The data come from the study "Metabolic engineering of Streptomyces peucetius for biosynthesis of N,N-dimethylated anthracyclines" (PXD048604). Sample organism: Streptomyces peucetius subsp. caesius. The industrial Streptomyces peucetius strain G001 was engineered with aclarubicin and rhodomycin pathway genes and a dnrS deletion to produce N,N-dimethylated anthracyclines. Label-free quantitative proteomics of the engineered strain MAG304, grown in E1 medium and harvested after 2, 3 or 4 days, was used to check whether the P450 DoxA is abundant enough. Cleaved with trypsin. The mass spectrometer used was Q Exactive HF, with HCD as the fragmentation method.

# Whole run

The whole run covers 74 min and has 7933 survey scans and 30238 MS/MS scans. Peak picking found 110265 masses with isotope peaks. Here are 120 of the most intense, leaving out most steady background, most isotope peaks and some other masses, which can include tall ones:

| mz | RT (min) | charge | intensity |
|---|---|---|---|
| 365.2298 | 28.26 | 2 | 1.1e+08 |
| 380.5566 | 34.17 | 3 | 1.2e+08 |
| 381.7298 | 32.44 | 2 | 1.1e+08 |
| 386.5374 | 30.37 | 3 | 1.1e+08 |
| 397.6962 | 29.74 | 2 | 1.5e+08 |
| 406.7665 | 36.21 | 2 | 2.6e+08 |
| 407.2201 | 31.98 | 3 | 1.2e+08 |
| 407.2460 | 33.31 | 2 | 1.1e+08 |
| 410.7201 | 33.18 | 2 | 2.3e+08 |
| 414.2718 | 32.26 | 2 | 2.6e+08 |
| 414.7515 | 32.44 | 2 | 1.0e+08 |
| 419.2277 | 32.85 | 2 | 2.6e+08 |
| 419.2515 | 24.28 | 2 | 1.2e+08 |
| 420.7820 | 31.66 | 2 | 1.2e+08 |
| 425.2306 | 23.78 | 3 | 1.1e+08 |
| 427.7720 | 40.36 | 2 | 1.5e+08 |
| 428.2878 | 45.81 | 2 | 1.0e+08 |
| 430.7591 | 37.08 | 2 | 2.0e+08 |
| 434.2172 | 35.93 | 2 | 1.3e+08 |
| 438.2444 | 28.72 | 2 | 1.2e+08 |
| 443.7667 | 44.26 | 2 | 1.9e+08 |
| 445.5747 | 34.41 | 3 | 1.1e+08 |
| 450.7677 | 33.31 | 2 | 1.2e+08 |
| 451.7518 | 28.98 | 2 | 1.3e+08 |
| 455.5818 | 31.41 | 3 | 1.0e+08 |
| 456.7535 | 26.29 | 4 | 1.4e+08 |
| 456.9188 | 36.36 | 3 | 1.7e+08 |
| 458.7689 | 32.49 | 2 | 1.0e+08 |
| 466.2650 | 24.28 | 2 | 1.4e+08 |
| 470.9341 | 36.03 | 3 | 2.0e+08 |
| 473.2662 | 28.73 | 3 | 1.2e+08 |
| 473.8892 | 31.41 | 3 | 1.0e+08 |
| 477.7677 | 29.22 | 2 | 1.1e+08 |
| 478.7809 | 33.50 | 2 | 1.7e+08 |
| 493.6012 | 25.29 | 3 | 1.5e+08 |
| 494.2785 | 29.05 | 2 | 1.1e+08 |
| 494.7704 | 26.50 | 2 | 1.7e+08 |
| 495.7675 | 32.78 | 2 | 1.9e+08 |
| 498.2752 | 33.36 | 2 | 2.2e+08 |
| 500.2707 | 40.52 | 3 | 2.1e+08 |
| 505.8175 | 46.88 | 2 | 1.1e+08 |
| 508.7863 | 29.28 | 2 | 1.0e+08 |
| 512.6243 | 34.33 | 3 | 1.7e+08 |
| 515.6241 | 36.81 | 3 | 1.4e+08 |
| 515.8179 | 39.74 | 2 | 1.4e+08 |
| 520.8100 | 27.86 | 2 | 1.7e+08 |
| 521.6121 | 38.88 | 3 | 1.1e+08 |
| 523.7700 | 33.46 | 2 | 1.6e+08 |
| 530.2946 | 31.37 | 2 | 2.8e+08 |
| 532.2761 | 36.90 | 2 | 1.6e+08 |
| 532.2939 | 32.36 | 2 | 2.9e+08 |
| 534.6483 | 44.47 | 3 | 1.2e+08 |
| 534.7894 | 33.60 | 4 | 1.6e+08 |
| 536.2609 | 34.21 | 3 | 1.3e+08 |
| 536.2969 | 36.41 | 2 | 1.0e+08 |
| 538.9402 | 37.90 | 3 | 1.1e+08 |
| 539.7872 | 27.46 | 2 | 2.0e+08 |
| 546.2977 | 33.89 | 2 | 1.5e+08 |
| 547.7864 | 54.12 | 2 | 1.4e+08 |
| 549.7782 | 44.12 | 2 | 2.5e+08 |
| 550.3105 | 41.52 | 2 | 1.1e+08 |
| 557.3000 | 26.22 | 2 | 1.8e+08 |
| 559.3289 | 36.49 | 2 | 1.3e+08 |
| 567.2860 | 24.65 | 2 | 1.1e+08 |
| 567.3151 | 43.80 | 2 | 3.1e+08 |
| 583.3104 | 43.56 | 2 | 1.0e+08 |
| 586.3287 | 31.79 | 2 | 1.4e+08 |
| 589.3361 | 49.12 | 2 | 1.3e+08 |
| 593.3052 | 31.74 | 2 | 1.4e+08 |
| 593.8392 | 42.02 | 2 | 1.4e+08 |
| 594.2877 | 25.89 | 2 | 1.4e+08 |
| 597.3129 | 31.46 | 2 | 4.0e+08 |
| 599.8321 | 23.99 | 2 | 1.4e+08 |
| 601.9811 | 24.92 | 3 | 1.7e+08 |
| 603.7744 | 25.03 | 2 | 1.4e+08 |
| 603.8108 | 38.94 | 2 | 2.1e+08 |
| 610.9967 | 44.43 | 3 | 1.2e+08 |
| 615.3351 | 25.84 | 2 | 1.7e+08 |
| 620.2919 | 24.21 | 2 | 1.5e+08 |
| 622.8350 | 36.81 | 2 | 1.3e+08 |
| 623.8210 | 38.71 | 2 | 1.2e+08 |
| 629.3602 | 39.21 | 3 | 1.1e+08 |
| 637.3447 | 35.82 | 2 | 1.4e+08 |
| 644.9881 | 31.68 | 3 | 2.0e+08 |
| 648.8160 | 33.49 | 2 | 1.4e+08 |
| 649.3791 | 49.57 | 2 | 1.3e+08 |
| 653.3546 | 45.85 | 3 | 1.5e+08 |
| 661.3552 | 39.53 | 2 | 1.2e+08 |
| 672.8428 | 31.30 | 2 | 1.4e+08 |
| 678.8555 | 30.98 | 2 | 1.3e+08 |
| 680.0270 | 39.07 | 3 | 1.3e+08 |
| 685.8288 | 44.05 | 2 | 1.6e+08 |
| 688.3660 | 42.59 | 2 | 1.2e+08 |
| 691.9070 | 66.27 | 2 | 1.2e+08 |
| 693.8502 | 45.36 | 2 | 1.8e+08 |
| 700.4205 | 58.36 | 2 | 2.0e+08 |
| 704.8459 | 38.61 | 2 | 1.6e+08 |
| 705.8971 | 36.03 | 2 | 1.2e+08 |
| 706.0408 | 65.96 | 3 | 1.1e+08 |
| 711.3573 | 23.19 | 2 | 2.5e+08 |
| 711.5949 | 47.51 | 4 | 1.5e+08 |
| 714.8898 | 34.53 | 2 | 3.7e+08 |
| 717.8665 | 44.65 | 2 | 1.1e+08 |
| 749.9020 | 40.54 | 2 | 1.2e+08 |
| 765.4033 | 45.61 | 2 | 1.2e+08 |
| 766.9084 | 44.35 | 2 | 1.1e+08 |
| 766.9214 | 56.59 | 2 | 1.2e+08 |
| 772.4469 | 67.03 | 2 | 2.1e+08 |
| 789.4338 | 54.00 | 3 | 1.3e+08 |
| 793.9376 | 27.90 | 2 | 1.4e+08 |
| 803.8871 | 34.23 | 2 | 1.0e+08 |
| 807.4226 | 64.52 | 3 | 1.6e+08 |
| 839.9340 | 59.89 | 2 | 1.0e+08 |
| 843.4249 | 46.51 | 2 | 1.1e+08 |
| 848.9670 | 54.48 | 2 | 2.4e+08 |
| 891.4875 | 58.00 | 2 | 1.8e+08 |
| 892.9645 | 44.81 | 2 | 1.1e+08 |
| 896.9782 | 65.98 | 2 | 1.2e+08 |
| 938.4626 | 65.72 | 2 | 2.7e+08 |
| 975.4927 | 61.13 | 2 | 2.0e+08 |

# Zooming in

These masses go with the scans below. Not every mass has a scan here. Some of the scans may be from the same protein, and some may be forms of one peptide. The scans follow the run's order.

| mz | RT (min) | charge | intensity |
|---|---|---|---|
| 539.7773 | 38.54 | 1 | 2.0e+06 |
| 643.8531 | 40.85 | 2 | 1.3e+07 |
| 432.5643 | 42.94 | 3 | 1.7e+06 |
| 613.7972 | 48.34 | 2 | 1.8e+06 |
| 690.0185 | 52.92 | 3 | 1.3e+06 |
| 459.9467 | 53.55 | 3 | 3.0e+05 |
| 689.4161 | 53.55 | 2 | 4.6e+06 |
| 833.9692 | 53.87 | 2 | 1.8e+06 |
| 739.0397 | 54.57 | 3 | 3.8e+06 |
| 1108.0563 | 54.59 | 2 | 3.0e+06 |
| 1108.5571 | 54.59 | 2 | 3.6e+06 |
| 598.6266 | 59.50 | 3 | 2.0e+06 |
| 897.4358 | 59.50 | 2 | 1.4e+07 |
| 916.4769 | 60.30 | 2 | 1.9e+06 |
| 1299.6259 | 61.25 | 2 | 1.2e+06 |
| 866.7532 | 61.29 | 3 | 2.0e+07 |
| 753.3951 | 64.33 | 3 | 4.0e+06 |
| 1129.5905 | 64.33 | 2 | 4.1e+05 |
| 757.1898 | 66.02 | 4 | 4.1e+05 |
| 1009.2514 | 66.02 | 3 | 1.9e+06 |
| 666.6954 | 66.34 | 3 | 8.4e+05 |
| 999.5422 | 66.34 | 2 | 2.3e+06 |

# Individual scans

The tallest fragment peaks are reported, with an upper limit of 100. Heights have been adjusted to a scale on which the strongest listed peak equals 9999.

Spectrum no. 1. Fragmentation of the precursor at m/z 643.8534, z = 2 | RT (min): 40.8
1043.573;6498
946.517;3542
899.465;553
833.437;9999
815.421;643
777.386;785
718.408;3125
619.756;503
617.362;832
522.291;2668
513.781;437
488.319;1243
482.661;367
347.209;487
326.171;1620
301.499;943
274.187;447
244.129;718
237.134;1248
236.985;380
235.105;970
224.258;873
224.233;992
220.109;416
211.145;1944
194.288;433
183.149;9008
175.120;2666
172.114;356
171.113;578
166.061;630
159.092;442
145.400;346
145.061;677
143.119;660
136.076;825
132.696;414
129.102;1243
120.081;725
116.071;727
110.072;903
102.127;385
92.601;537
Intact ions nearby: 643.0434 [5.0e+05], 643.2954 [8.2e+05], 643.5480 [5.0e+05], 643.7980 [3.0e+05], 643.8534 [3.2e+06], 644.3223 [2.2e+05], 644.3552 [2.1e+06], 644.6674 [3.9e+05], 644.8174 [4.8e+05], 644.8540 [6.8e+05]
Best match: SGVPIDTETIVR, very high
Fragment assignments:
175.120  y1 +R
274.187  y2 +V
488.319  y4 +TI
617.362  y5 +E
718.408  y6 +T
833.437  y7 +D
946.517  y8 +I
1043.573  y9 +P
522.291  y9^2+
145.061  b2 +SG
244.129  b3 +V
815.421  y7-H2O
513.781  y9-NH3^2+
183.149  internal PI-CO
211.145  internal PI
326.171  internal PID

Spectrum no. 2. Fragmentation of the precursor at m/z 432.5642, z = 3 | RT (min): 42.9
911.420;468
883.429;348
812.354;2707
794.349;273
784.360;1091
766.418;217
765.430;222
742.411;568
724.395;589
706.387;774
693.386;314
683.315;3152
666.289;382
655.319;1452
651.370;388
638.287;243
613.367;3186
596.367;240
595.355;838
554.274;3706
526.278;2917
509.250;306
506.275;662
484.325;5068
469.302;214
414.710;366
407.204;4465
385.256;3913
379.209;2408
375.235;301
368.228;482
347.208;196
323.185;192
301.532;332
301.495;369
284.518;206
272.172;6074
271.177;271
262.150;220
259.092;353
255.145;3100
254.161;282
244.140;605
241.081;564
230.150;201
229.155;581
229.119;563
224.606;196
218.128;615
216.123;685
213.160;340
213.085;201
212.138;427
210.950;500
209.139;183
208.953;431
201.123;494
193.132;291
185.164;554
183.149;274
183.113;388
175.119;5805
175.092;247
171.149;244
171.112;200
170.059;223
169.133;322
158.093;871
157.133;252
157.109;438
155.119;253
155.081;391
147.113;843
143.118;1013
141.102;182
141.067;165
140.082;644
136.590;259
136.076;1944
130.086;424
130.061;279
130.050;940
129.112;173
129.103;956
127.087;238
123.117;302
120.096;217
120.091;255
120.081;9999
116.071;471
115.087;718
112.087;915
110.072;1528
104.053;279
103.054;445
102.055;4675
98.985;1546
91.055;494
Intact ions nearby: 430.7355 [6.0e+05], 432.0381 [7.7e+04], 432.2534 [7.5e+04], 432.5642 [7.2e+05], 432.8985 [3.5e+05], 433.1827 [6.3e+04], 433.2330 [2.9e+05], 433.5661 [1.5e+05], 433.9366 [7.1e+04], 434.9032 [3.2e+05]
Best match: RSYFEEVLPR, very high
Fragment assignments:
175.119  y1 +R
272.172  y2 +P
136.590  y2^2+
385.256  y3 +L
193.132  y3^2+
484.325  y4 +V
613.367  y5 +E
742.411  y6 +E
244.140  b2 +RS
407.204  b3 +Y
554.274  b4 +F
683.315  b5 +E
812.354  b6 +E
911.420  b7 +V
157.109  y1-H2O
158.093  y1-NH3
254.161  y2-H2O
255.145  y2-NH3
368.228  y3-NH3
595.355  y5-H2O
724.395  y6-H2O
666.289  b5-NH3
794.349  b6-H2O
129.112  a1
379.209  a3
526.278  a4
655.319  a5
784.360  a6
883.429  a7
185.164  internal VL-CO
201.123  internal EV-CO
213.160  internal VL
229.119  internal EV
241.081  internal EE-H2O
259.092  internal EE
102.055  immonium E
112.087  immonium R-NH3
120.081  immonium F
136.076  immonium Y

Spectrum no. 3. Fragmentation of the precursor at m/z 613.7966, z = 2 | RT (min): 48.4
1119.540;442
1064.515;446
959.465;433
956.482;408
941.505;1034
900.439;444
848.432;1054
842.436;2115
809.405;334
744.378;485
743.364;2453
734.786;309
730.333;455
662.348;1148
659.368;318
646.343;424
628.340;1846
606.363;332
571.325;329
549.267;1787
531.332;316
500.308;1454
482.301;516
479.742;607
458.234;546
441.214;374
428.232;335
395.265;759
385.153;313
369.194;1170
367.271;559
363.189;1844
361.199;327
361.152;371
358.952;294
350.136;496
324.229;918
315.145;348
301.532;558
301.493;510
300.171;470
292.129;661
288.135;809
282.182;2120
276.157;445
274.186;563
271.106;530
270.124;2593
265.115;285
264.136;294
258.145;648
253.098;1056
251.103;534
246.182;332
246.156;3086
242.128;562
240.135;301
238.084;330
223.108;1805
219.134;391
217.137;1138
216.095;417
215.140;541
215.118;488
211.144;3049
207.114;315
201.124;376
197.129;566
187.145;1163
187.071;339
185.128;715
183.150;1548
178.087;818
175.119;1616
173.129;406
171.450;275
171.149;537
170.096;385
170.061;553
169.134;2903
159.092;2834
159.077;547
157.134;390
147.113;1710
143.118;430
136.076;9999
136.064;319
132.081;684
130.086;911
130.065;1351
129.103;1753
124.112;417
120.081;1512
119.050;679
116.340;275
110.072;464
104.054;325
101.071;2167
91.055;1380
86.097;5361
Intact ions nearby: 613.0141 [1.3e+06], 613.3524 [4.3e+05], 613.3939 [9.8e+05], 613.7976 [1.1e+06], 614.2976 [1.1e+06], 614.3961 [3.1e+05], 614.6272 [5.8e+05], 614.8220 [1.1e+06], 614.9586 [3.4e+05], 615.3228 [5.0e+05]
Best match: YSQWLWSEK, very high
Fragment assignments:
147.113  y1 +K
276.157  y2 +E
363.189  y3 +S
549.267  y4 +W
662.348  y5 +L
848.432  y6 +W
251.103  b2 +YS
129.103  y1-H2O
130.086  y1-NH3
258.145  y2-H2O
959.465  y7-NH3
479.742  y7-H2O^2+
361.152  b3-H2O
223.108  a2
428.232  internal QWL
86.097  immonium L/I
101.071  immonium Q
136.076  immonium Y
159.092  immonium W

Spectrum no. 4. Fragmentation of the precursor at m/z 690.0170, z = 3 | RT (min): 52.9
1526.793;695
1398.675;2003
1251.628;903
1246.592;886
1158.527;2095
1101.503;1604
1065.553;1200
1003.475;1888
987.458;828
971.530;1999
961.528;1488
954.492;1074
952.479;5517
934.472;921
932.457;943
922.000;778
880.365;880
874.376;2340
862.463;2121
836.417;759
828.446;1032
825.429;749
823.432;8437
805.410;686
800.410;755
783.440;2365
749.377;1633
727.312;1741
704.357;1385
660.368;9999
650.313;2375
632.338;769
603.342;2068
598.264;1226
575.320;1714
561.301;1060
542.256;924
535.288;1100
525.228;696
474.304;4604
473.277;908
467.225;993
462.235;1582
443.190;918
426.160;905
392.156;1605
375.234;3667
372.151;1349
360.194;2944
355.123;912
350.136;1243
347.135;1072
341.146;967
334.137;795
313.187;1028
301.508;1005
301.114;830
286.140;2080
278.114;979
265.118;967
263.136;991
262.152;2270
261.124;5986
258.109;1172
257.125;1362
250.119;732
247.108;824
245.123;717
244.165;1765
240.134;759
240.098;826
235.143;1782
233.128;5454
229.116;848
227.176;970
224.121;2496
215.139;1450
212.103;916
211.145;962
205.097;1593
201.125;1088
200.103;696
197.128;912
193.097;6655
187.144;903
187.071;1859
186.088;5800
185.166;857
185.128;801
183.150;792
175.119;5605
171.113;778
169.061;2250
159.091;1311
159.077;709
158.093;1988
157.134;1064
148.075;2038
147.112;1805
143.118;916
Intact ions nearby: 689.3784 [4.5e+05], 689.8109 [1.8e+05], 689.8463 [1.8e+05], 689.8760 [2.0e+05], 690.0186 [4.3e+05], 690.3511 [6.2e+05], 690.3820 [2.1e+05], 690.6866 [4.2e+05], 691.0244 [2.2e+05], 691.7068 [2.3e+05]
Best match: ANADAVKFDALEYGEVLSR, very high
Fragment assignments:
175.119  y1 +R
262.152  y2 +S
375.234  y3 +L
474.304  y4 +V
603.342  y5 +E
660.368  y6 +G
823.432  y7 +Y
952.479  y8 +E
1065.553  y9 +L
1251.628  y11 +DA
1398.675  y12 +F
1526.793  y13 +K
186.088  b2 +AN
257.125  b3 +A
372.151  b4 +D
443.190  b5 +A
542.256  b6 +V
932.457  b9 +KFD
1003.475  b10 +A
245.123  y2-NH3
805.410  y7-H2O
934.472  y8-H2O
169.061  b2-NH3
240.098  b3-NH3
355.123  b4-NH3
426.160  b5-NH3
525.228  b6-NH3
800.410  b8-NH3
158.093  a2
143.118  internal AV-CO
157.134  internal AL-CO
159.077  internal AD-CO
171.113  internal AV
185.128  internal AL
187.071  internal AD
201.125  internal LS
229.116  internal EV
258.109  internal ADA
286.140  internal DAV
301.114  internal NAD
334.137  internal FDA
350.136  internal EYG
462.235  internal KFDA

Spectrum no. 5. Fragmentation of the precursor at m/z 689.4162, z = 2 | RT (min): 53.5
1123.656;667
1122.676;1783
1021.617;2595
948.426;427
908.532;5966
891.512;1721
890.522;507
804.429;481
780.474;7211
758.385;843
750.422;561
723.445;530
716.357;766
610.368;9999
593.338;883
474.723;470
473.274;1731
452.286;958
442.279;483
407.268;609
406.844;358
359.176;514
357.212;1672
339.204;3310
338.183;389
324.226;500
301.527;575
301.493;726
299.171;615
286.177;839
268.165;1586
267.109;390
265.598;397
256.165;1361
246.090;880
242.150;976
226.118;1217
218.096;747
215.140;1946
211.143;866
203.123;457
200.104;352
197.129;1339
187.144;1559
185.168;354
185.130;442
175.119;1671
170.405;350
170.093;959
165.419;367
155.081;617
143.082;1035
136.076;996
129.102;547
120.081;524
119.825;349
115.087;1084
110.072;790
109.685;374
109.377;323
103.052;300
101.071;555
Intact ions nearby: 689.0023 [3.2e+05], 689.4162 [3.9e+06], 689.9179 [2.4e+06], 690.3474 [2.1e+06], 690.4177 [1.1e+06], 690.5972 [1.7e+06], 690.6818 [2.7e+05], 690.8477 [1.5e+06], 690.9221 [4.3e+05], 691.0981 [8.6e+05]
Best match: AALTLQGLPAGPLR, very high
Fragment assignments:
175.119  y1 +R
442.279  y4 +GPL
610.368  y6 +PA
723.445  y7 +L
780.474  y8 +G
908.532  y9 +Q
1021.617  y10 +L
143.082  b2 +AA
256.165  b3 +L
357.212  b4 +T
593.338  y6-NH3
891.512  y9-NH3
339.204  b4-H2O
452.286  b5-H2O
115.087  a2
155.081  internal GP
185.130  internal AL
187.144  internal LT-CO
197.129  internal LT-H2O
211.143  internal LP
215.140  internal LT
226.118  internal PAG
242.150  internal LQ
268.165  internal GLP
286.177  internal ALT
299.171  internal LQG
101.071  immonium Q

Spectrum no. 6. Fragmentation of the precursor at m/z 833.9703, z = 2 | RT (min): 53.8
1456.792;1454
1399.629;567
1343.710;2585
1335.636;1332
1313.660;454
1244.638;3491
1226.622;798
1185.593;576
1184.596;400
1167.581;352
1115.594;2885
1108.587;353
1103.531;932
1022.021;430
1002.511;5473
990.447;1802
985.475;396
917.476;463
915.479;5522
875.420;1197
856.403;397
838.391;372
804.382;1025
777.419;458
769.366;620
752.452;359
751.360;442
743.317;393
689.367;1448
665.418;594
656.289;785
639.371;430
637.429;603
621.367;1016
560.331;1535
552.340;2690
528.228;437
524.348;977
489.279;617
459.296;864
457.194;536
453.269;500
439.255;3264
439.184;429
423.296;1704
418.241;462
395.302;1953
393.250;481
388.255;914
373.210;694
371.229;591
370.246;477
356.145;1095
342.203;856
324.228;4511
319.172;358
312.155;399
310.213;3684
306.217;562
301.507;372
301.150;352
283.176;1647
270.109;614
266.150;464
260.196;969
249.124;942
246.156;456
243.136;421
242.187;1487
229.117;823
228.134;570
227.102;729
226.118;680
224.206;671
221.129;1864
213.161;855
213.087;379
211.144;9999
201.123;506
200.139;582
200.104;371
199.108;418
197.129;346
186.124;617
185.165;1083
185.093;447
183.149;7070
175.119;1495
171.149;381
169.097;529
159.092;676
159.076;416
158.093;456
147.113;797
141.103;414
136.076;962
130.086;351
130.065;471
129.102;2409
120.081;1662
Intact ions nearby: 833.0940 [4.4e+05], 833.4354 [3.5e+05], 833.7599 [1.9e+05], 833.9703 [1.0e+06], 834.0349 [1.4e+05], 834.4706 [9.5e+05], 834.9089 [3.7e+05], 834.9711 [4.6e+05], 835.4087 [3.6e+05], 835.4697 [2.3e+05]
Best match: LPLVELSPEETAQLK, very high
Fragment assignments:
147.113  y1 +K
260.196  y2 +L
388.255  y3 +Q
459.296  y4 +A
915.479  y8
1002.511  y9 +S
1115.594  y10 +L
1244.638  y11 +E
1343.710  y12 +V
1456.792  y13 +L
777.419  y14^2+ +P
211.144  b2 +LP
324.228  b3 +L
423.296  b4 +V
552.340  b5 +E
665.418  b6 +L
752.452  b7 +S
129.102  y1-H2O
130.086  y1-NH3
242.187  y2-H2O
370.246  y3-H2O
371.229  y3-NH3
985.475  y9-NH3
1226.622  y11-H2O
306.217  b3-H2O
183.149  a2
395.302  a4
524.348  a5
637.429  a6
185.093  internal SP
185.165  internal LV-CO
199.108  internal PE-CO
200.104  internal AQ
201.123  internal LS
213.161  internal LV
227.102  internal PE
229.117  internal VE
243.136  internal EL
301.150  internal TAQ
310.213  internal PLV
342.203  internal LVE
356.145  internal PEE
439.255  internal PLVE
457.194  internal PEET
528.228  internal PEETA
639.371  internal PLVELS
656.289  internal PEETAQ

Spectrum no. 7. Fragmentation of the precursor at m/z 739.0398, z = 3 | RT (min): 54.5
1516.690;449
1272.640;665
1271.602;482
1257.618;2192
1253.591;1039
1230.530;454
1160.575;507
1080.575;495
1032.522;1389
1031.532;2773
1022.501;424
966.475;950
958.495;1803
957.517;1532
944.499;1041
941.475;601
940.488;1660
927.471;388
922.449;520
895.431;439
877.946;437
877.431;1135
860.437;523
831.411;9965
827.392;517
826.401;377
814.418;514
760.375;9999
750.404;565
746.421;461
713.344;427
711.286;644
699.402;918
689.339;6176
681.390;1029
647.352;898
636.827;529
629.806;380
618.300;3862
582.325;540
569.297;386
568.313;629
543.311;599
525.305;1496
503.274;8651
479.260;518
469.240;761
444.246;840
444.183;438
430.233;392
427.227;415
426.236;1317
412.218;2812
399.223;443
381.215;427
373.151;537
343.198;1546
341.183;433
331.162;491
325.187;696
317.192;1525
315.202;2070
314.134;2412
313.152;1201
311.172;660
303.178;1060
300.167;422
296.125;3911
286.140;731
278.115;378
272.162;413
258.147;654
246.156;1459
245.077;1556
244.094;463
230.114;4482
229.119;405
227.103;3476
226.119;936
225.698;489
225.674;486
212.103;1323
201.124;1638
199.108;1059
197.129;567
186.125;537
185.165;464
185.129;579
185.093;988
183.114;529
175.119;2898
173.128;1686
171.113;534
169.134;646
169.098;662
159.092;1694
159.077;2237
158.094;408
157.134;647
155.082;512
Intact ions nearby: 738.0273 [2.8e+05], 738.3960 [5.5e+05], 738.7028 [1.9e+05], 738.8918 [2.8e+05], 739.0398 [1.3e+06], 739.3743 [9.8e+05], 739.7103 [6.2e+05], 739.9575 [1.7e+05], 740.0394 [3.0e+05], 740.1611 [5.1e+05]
Best match: TGAITVGVDGSPESLAAADWAAR, very high
Fragment assignments:
175.119  y1 +R
246.156  y2 +A
317.192  y3 +A
503.274  y4 +W
618.300  y5 +D
689.339  y6 +A
760.375  y7 +A
831.411  y8 +A
944.499  y9 +L
1031.532  y10 +S
1160.575  y11 +E
1257.618  y12 +P
1516.690  y15 +DGS
159.077  b2 +TG
230.114  b3 +A
343.198  b4 +I
444.246  b5 +T
543.311  b6 +V
699.402  b8 +GV
814.418  b9 +D
958.495  b11 +GS
1271.602  b14 +PES
158.094  y1-NH3
300.167  y3-NH3
927.471  y9-NH3
877.431  y18-H2O^2+
212.103  b3-H2O
325.187  b4-H2O
426.236  b5-H2O
525.305  b6-H2O
582.325  b7-H2O
681.390  b8-H2O
940.488  b11-H2O
1253.591  b14-H2O
315.202  a4
157.134  internal AI-CO
173.128  internal TV-CO
183.114  internal TV-H2O
185.093  internal SP
185.129  internal AI
199.108  internal PE-CO
201.124  internal TV
227.103  internal PE
258.147  internal TVG
272.162  internal SLA
296.125  internal SPE-H2O
314.134  internal SPE
373.151  internal ADW
569.297  internal PESLAA
159.092  immonium W

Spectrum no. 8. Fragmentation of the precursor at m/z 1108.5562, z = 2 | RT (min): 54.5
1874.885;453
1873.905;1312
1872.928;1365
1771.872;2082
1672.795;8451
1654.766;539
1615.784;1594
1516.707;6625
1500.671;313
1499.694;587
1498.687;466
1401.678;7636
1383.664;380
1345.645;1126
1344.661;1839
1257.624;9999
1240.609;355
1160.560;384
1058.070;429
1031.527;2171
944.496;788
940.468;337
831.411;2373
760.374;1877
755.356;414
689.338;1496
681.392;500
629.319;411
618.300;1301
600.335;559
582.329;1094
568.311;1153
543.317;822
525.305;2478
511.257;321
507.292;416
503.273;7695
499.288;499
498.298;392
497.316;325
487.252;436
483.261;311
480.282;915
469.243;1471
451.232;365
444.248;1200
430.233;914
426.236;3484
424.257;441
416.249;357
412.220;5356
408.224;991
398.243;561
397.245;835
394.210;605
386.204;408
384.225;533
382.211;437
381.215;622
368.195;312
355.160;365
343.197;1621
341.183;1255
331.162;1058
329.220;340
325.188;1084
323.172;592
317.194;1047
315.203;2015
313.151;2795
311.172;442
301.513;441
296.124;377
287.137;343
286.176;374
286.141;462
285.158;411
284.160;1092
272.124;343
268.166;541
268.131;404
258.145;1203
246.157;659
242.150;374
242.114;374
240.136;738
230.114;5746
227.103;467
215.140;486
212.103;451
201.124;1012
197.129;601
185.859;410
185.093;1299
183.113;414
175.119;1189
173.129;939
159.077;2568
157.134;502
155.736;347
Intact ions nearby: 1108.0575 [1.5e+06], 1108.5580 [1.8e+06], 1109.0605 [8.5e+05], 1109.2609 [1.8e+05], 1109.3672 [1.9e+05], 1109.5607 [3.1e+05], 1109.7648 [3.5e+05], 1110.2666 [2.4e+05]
Best match: TGAITVGVDGSPESLAAADWAAR as its M+1 isotope, very high
Fragment assignments:
175.119  y1 +R
246.157  y2 +A
317.194  y3 +A
503.273  y4 +W
618.300  y5 +D
689.338  y6 +A
760.374  y7 +A
831.411  y8 +A
944.496  y9 +L
1031.527  y10 +S
1257.624  y12 +PE
629.319  y12^2+
1344.661  y13 +S
1401.678  y14 +G
1516.707  y15 +D
1615.784  y16 +V
1672.795  y17 +G
1771.872  y18 +V
1872.928  y19 +T
159.077  b2 +TG
230.114  b3 +A
343.197  b4 +I
444.248  b5 +T
543.317  b6 +V
600.335  b7 +G
1240.609  y12-NH3
1383.664  y14-H2O
1498.687  y15-H2O
212.103  b3-H2O
325.188  b4-H2O
426.236  b5-H2O
525.305  b6-H2O
582.329  b7-H2O
681.392  b8-H2O
940.468  b11-H2O
315.203  a4
416.249  a5
173.129  internal TV-CO
183.113  internal TV-H2O
185.093  internal SP
197.129  internal IT-H2O
201.124  internal TV
215.140  internal IT
227.103  internal PE
240.136  internal TVG-H2O
242.114  internal GSP
242.150  internal GAI
258.145  internal TVG
268.166  internal AIT-H2O
272.124  internal GVD
286.176  internal AIT
1499.694  y15-H2O isotope

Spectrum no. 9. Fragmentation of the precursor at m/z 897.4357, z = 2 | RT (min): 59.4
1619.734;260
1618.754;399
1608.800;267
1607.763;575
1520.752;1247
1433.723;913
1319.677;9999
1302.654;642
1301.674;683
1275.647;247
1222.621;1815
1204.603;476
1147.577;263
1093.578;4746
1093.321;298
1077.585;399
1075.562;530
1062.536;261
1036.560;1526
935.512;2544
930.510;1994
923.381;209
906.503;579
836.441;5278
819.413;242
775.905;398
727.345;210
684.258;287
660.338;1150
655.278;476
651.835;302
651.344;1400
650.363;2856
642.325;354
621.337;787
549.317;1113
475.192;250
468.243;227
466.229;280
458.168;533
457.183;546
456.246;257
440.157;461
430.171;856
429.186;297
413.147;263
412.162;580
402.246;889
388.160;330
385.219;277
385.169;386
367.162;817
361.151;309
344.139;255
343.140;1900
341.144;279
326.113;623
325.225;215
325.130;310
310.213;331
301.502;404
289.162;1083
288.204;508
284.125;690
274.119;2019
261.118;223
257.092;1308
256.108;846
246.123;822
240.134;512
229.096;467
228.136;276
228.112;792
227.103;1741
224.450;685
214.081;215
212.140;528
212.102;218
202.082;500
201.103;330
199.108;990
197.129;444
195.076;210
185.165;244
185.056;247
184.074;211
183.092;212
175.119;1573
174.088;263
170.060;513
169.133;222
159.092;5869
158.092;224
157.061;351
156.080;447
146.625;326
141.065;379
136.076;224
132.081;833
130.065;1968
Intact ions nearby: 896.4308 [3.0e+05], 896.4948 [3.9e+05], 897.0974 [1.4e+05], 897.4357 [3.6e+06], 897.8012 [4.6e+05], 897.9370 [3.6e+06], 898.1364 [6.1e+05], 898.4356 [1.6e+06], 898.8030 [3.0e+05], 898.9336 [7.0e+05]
Best match: WSSNPEGTVWTFNLR, very high
Fragment assignments:
175.119  y1 +R
288.204  y2 +L
402.246  y3 +N
549.317  y4 +F
650.363  y5 +T
836.441  y6 +W
935.512  y7 +V
1036.560  y8 +T
1093.578  y9 +G
1222.621  y10 +E
1319.677  y11 +P
660.338  y11^2+
1433.723  y12 +N
1520.752  y13 +S
274.119  b2 +WS
361.151  b3 +S
475.192  b4 +N
158.092  y1-NH3
385.219  y3-NH3
819.413  y6-NH3
1075.562  y9-H2O
1204.603  y10-H2O
1301.674  y11-H2O
1302.654  y11-NH3
651.835  y11-NH3^2+
256.108  b2-H2O
343.140  b3-H2O
457.183  b4-H2O
458.168  b4-NH3
684.258  b6-NH3
246.123  a2
174.088  internal SN-CO
184.074  internal SN-H2O
199.108  internal PE-CO
202.082  internal SN
212.102  internal NP
227.103  internal PE
228.136  internal NL
284.125  internal PEG
341.144  internal NPE
385.169  internal PEGT
159.092  immonium W

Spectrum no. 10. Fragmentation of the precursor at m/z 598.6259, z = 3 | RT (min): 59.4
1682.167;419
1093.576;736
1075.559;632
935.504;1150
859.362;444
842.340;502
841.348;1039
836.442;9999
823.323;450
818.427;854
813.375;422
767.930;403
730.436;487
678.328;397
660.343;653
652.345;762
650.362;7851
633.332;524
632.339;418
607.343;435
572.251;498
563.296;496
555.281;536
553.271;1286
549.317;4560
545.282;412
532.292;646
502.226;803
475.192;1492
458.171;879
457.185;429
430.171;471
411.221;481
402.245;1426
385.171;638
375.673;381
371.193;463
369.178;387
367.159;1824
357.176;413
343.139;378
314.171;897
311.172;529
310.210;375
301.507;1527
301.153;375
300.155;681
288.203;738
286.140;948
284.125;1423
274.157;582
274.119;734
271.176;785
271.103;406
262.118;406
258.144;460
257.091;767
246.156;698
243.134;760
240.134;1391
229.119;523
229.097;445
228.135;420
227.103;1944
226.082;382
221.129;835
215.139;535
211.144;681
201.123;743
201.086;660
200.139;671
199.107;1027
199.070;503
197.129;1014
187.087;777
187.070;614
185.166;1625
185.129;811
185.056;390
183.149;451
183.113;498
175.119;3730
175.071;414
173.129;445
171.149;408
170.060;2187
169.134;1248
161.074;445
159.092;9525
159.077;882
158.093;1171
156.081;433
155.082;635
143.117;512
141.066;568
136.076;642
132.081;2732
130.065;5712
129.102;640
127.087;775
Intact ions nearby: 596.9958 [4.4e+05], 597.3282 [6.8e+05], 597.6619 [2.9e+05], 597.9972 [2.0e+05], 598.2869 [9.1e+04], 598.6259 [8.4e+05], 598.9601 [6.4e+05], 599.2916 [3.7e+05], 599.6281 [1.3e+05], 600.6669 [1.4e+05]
Same neutral mass as scan 9, at another charge and at about the same time. Shared peaks include that scan's y2, y3, y4, y5, y6, y7, y9 and y11^2+.
Best match: WSSNPEGTVWTFNLR, very high
Fragment assignments:
175.119  y1 +R
288.203  y2 +L
402.245  y3 +N
549.317  y4 +F
650.362  y5 +T
836.442  y6 +W
935.504  y7 +V
1093.576  y9 +GT
660.343  y11^2+ +PE
274.119  b2 +WS
475.192  b4 +SN
572.251  b5 +P
859.362  b8 +EGT
158.093  y1-NH3
271.176  y2-NH3
532.292  y4-NH3
633.332  y5-NH3
818.427  y6-H2O
1075.559  y9-H2O
343.139  b3-H2O
457.185  b4-H2O
458.171  b4-NH3
841.348  b8-H2O
842.340  b8-NH3
141.066  internal GT-H2O
159.077  internal GT
173.129  internal TV-CO
175.071  internal SS
183.113  internal TV-H2O
187.070  internal EG
199.107  internal PE-CO
200.139  internal NL-CO
201.123  internal TV
227.103  internal PE
228.135  internal NL
240.134  internal GTV-H2O
258.144  internal GTV
262.118  internal FN
284.125  internal PEG
385.171  internal PEGT
159.092  immonium W

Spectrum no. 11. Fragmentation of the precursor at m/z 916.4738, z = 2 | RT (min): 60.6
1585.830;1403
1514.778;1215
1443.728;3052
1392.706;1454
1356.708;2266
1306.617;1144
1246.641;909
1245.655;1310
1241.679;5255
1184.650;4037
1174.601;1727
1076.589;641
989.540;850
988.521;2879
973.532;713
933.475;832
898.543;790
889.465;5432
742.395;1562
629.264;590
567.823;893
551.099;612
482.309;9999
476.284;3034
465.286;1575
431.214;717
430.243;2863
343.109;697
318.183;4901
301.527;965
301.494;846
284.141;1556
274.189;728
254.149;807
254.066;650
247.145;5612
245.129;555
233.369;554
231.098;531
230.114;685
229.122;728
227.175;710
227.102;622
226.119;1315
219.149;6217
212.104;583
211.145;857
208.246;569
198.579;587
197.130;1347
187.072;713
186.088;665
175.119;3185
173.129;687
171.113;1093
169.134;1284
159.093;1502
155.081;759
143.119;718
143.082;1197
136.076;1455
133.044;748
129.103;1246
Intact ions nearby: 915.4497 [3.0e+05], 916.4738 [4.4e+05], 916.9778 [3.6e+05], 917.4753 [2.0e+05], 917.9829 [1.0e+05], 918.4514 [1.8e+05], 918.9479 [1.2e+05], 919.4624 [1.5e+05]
Best match: GVPWFASNTDLTIPSAR, high
Fragment assignments:
175.119  y1 +R
430.243  y4 +PSA
973.532  y9
1174.601  y11 +SN
1245.655  y12 +A
1392.706  y13 +F
254.149  b3 +GVP
129.103  a2
159.093  immonium W

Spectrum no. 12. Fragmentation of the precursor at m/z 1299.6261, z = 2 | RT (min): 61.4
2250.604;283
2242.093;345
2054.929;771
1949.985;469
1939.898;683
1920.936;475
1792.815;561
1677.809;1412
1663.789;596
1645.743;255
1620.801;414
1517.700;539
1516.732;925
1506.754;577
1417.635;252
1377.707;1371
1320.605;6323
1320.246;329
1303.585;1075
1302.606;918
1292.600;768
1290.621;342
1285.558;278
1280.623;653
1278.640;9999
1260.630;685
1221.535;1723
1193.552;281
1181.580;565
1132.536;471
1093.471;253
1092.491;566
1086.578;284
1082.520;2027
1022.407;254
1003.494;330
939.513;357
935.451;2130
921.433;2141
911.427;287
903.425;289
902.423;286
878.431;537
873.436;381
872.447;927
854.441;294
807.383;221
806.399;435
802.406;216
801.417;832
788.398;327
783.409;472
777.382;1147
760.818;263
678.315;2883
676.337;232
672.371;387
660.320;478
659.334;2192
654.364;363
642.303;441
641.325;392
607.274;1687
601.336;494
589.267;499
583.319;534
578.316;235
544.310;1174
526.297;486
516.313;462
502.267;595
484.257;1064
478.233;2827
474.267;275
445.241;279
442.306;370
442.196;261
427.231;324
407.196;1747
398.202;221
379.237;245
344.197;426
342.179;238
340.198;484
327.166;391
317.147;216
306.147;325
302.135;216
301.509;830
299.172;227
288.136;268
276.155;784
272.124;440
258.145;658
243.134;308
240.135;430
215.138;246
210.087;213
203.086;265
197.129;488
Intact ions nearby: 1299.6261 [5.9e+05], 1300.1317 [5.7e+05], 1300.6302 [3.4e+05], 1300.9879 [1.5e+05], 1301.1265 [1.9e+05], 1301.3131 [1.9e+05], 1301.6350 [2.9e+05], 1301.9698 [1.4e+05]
Best match: KAGTSVDFDGNEVPVFGTVAEAMEK, very high
Fragment assignments:
276.155  y2 +EK
407.196  y3 +M
478.233  y4 +A
607.274  y5 +E
678.315  y6 +A
777.382  y7 +V
878.431  y8 +T
935.451  y9 +G
1082.520  y10 +F
1181.580  y11 +V
1278.640  y12 +P
1377.707  y13 +V
1506.754  y14 +E
1620.801  y15 +N
1677.809  y16 +G
1792.815  y17 +D
1939.898  y18 +F
2054.929  y19 +D
445.241  b5
544.310  b6 +V
659.334  b7 +D
806.399  b8 +F
921.433  b9 +D
1092.491  b11 +GN
1221.535  b12 +E
1320.605  b13 +V
1417.635  b14 +P
1516.732  b15 +V
1663.789  b16 +F
911.427  b18^2+ +GT
1920.936  b19 +V
258.145  y2-H2O
589.267  y5-H2O
1260.630  y12-H2O
240.135  b3-NH3
340.198  b4-H2O
427.231  b5-H2O
526.297  b6-H2O
641.325  b7-H2O
642.303  b7-NH3
788.398  b8-H2O
903.425  b9-H2O
1302.606  b13-H2O
1303.585  b13-NH3
902.423  b18-H2O^2+
516.313  a6
1290.621  precursor-H2O^2+
197.129  internal VP
203.086  internal AM
272.124  internal AEA
288.136  internal FGT-H2O
302.135  internal SVD
306.147  internal FGT
317.147  internal AGTS
344.197  internal PVF
502.267  internal PVFGT
601.336  internal PVFGTV

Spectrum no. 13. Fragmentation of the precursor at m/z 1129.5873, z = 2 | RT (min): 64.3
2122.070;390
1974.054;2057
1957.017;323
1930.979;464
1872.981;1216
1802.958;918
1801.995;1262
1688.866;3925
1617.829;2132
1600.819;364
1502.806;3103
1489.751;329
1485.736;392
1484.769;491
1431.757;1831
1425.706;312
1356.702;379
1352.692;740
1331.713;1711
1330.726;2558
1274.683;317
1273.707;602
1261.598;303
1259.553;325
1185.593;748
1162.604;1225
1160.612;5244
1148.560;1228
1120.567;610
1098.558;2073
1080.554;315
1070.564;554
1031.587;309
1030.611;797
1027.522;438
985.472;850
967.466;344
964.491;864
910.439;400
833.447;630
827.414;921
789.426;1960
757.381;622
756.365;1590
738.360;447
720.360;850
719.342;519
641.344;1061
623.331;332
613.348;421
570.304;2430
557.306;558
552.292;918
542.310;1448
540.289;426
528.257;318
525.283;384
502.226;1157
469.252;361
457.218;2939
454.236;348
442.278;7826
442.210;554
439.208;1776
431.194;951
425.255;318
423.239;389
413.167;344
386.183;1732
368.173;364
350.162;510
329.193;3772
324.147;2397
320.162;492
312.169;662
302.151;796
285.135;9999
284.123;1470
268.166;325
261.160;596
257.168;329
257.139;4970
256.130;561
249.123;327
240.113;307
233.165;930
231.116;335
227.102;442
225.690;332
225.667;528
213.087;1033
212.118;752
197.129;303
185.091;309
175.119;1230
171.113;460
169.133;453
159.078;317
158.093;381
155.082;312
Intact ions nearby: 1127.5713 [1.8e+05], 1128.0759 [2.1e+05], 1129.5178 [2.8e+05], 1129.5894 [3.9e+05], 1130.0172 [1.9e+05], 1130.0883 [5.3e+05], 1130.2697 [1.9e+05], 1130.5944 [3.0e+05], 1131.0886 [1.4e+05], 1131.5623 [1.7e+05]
Best match: HFTAIADATGLPVMLYDIPGR, very high
Fragment assignments:
175.119  y1 +R
329.193  y3 +PG
442.278  y4 +I
557.306  y5 +D
720.360  y6 +Y
833.447  y7 +L
964.491  y8 +M
1160.612  y10 +PV
1273.707  y11 +L
1330.726  y12 +G
1431.757  y13 +T
1502.806  y14 +A
1617.829  y15 +D
1688.866  y16 +A
1872.981  y18 +AI
1974.054  y19 +T
285.135  b2 +HF
386.183  b3 +T
457.218  b4 +A
570.304  b5 +I
641.344  b6 +A
756.365  b7 +D
827.414  b8 +A
985.472  b10 +TG
1098.558  b11 +L
1425.706  b14 +PVM
158.093  y1-NH3
312.169  y3-NH3
425.255  y4-NH3
1600.819  y15-NH3
1957.017  y19-NH3
368.173  b3-H2O
439.208  b4-H2O
552.292  b5-H2O
623.331  b6-H2O
738.360  b7-H2O
910.439  b9-H2O
967.466  b10-H2O
1080.554  b11-H2O
257.139  a2
542.310  a5
613.348  a6
1070.564  a11
1120.567  precursor-H2O^2+
155.082  internal PG
159.078  internal TG
169.133  internal PV-CO
171.113  internal GL
197.129  internal PV
231.116  internal VM
249.123  internal FT
268.166  internal GLP
302.151  internal FTA-H2O
320.162  internal FTA
719.342  internal PVMLYD

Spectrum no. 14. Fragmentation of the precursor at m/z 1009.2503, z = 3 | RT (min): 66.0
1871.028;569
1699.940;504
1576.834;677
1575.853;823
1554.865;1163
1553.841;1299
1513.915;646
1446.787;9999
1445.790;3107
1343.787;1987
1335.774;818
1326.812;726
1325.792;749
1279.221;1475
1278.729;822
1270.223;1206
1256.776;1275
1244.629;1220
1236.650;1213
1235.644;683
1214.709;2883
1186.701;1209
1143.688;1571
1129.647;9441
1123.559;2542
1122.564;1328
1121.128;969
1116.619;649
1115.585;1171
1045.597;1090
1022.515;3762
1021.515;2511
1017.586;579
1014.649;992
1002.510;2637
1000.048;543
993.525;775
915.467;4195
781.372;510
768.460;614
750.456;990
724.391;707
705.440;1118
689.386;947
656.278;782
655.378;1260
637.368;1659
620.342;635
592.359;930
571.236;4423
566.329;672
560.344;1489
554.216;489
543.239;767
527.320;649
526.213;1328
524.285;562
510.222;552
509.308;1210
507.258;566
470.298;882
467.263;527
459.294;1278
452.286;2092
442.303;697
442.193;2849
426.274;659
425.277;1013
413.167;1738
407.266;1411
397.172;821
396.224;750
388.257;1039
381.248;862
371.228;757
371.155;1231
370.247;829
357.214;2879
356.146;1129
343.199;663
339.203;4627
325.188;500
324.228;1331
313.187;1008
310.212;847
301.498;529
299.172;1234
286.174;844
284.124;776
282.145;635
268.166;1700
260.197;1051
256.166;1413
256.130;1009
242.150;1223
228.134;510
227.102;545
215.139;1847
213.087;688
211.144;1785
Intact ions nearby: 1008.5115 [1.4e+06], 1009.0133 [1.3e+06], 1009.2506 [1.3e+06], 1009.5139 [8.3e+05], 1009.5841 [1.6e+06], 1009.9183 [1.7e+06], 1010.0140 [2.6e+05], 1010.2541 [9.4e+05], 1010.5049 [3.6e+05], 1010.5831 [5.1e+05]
Relative to scan 6, this peptide measures about 1358.80 Da heavier. Recurring here: that scan's y2, y3, y4, y8, y9, y10 and y11.
Best match: AALTLQGLPAGPLRLPLVELSPEETAQLK, very high
Fragment assignments:
260.197  y2 +LK
388.257  y3 +Q
459.294  y4 +A
560.344  y5 +T
689.386  y6 +E
915.467  y8 +PE
1002.510  y9 +S
1115.585  y10 +L
1244.629  y11 +E
1553.841  y14 +PLV
1045.597  y19^2+
1129.647  y21^2+ +PA
1214.709  y23^2+ +GL
1278.729  y24^2+ +Q
256.166  b3 +AAL
357.214  b4 +T
470.298  b5 +L
655.378  b7 +QG
768.460  b8 +L
370.247  y3-H2O
371.228  y3-NH3
1121.128  y21-NH3^2+
1270.223  y24-NH3^2+
339.203  b4-H2O
452.286  b5-H2O
637.368  b7-H2O
750.456  b8-H2O
1186.701  b13-NH3
442.303  a5
268.166  internal GLP
286.174  internal ALT
299.172  internal LQG
310.212  internal PLV
313.187  internal AQL
324.228  internal LPL
325.188  internal TLQ-H2O
343.199  internal TLQ
356.146  internal PEE
396.224  internal QGLP
592.359  internal PAGPLR
1279.221  y24^2+ isotope

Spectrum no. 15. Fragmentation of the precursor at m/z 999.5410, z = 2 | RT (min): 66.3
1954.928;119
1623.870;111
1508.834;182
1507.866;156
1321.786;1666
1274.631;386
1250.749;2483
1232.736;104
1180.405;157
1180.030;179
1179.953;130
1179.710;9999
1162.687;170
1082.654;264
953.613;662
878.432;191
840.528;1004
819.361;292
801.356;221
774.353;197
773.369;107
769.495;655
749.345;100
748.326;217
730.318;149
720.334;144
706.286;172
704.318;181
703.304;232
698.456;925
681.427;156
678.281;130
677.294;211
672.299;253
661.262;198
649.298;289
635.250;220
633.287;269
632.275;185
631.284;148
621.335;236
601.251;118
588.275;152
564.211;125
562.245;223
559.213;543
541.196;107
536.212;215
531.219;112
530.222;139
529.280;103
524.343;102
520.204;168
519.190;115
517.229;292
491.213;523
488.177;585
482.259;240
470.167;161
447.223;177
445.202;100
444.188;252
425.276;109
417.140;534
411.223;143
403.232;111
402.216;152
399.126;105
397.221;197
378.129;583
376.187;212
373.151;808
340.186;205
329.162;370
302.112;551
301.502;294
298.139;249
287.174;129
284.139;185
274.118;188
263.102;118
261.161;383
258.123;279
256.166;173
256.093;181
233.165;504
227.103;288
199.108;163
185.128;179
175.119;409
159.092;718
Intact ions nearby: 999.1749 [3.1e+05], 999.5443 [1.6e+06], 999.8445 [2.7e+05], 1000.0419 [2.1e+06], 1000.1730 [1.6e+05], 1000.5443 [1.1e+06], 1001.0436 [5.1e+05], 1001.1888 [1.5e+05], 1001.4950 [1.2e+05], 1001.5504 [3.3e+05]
Best match: LFDDWAAPEIAAPTLLVR, very high
Fragment assignments:
175.119  y1 +R
698.456  y6
769.495  y7 +A
840.528  y8 +A
953.613  y9 +I
1082.654  y10 +E
1179.710  y11 +P
1250.749  y12 +A
1321.786  y13 +A
1507.866  y14 +W
261.161  b2 +LF
376.187  b3 +D
491.213  b4 +D
677.294  b5 +W
748.326  b6 +A
819.361  b7 +A
681.427  y6-NH3
1162.687  y11-NH3
1232.736  y12-H2O
730.318  b6-H2O
801.356  b7-H2O
233.165  a2
649.298  a5
720.334  a6
185.128  internal IA
199.108  internal PT
227.103  internal PE
256.166  internal IAA
258.123  internal WA
263.102  internal FD
274.118  internal DW-CO
298.139  internal APE
302.112  internal DW
329.162  internal WAA
340.186  internal PEI
373.151  internal DWA
378.129  internal FDD
411.223  internal APEI
417.140  internal DDW
425.276  internal PTLL
444.188  internal DWAA
482.259  internal PEIAA
488.177  internal DDWA
524.343  internal PTLLV
564.211  internal FDDW
159.092  immonium W

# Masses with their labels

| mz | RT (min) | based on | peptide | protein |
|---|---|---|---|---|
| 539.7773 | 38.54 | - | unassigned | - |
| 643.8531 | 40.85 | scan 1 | SGVPIDTETIVR | dapA |
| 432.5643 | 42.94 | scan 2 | RSYFEEVLPR | - |
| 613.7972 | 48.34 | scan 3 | YSQWLWSEK | Aminopeptidase N (A0ABY6IFI5) |
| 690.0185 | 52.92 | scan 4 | ANADAVKFDALEYGEVLSR | - |
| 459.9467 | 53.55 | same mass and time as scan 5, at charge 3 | AALTLQGLPAGPLR | dapA |
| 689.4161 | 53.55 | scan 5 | AALTLQGLPAGPLR | dapA |
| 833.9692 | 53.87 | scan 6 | LPLVELSPEETAQLK | dapA |
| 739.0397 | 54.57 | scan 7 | TGAITVGVDGSPESLAAADWAAR | - |
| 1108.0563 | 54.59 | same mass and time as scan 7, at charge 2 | TGAITVGVDGSPESLAAADWAAR | - |
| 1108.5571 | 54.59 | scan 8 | TGAITVGVDGSPESLAAADWAAR as its M+1 isotope | - |
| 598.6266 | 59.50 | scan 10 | WSSNPEGTVWTFNLR | - |
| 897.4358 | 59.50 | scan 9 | WSSNPEGTVWTFNLR | - |
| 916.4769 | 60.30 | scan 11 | GVPWFASNTDLTIPSAR | - |
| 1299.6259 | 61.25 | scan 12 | KAGTSVDFDGNEVPVFGTVAEAMEK | - |
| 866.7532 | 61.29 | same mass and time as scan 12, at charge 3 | KAGTSVDFDGNEVPVFGTVAEAMEK | - |
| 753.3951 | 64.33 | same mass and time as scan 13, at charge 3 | HFTAIADATGLPVMLYDIPGR | dapA |
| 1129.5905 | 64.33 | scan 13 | HFTAIADATGLPVMLYDIPGR | dapA |
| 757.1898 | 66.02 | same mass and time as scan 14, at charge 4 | AALTLQGLPAGPLRLPLVELSPEETAQLK | dapA |
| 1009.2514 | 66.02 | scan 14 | AALTLQGLPAGPLRLPLVELSPEETAQLK | dapA |
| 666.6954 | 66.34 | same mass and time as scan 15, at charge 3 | LFDDWAAPEIAAPTLLVR | - |
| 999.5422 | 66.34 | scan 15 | LFDDWAAPEIAAPTLLVR | - |

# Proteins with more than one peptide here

- Scans 1, 5, 6, 13 and 14: 5 peptides of 4-hydroxy-tetrahydrodipicolinate synthase (dapA, A0ABY6ICP1). These scans cover residues 127-159 and 261-289 of its 299 residues.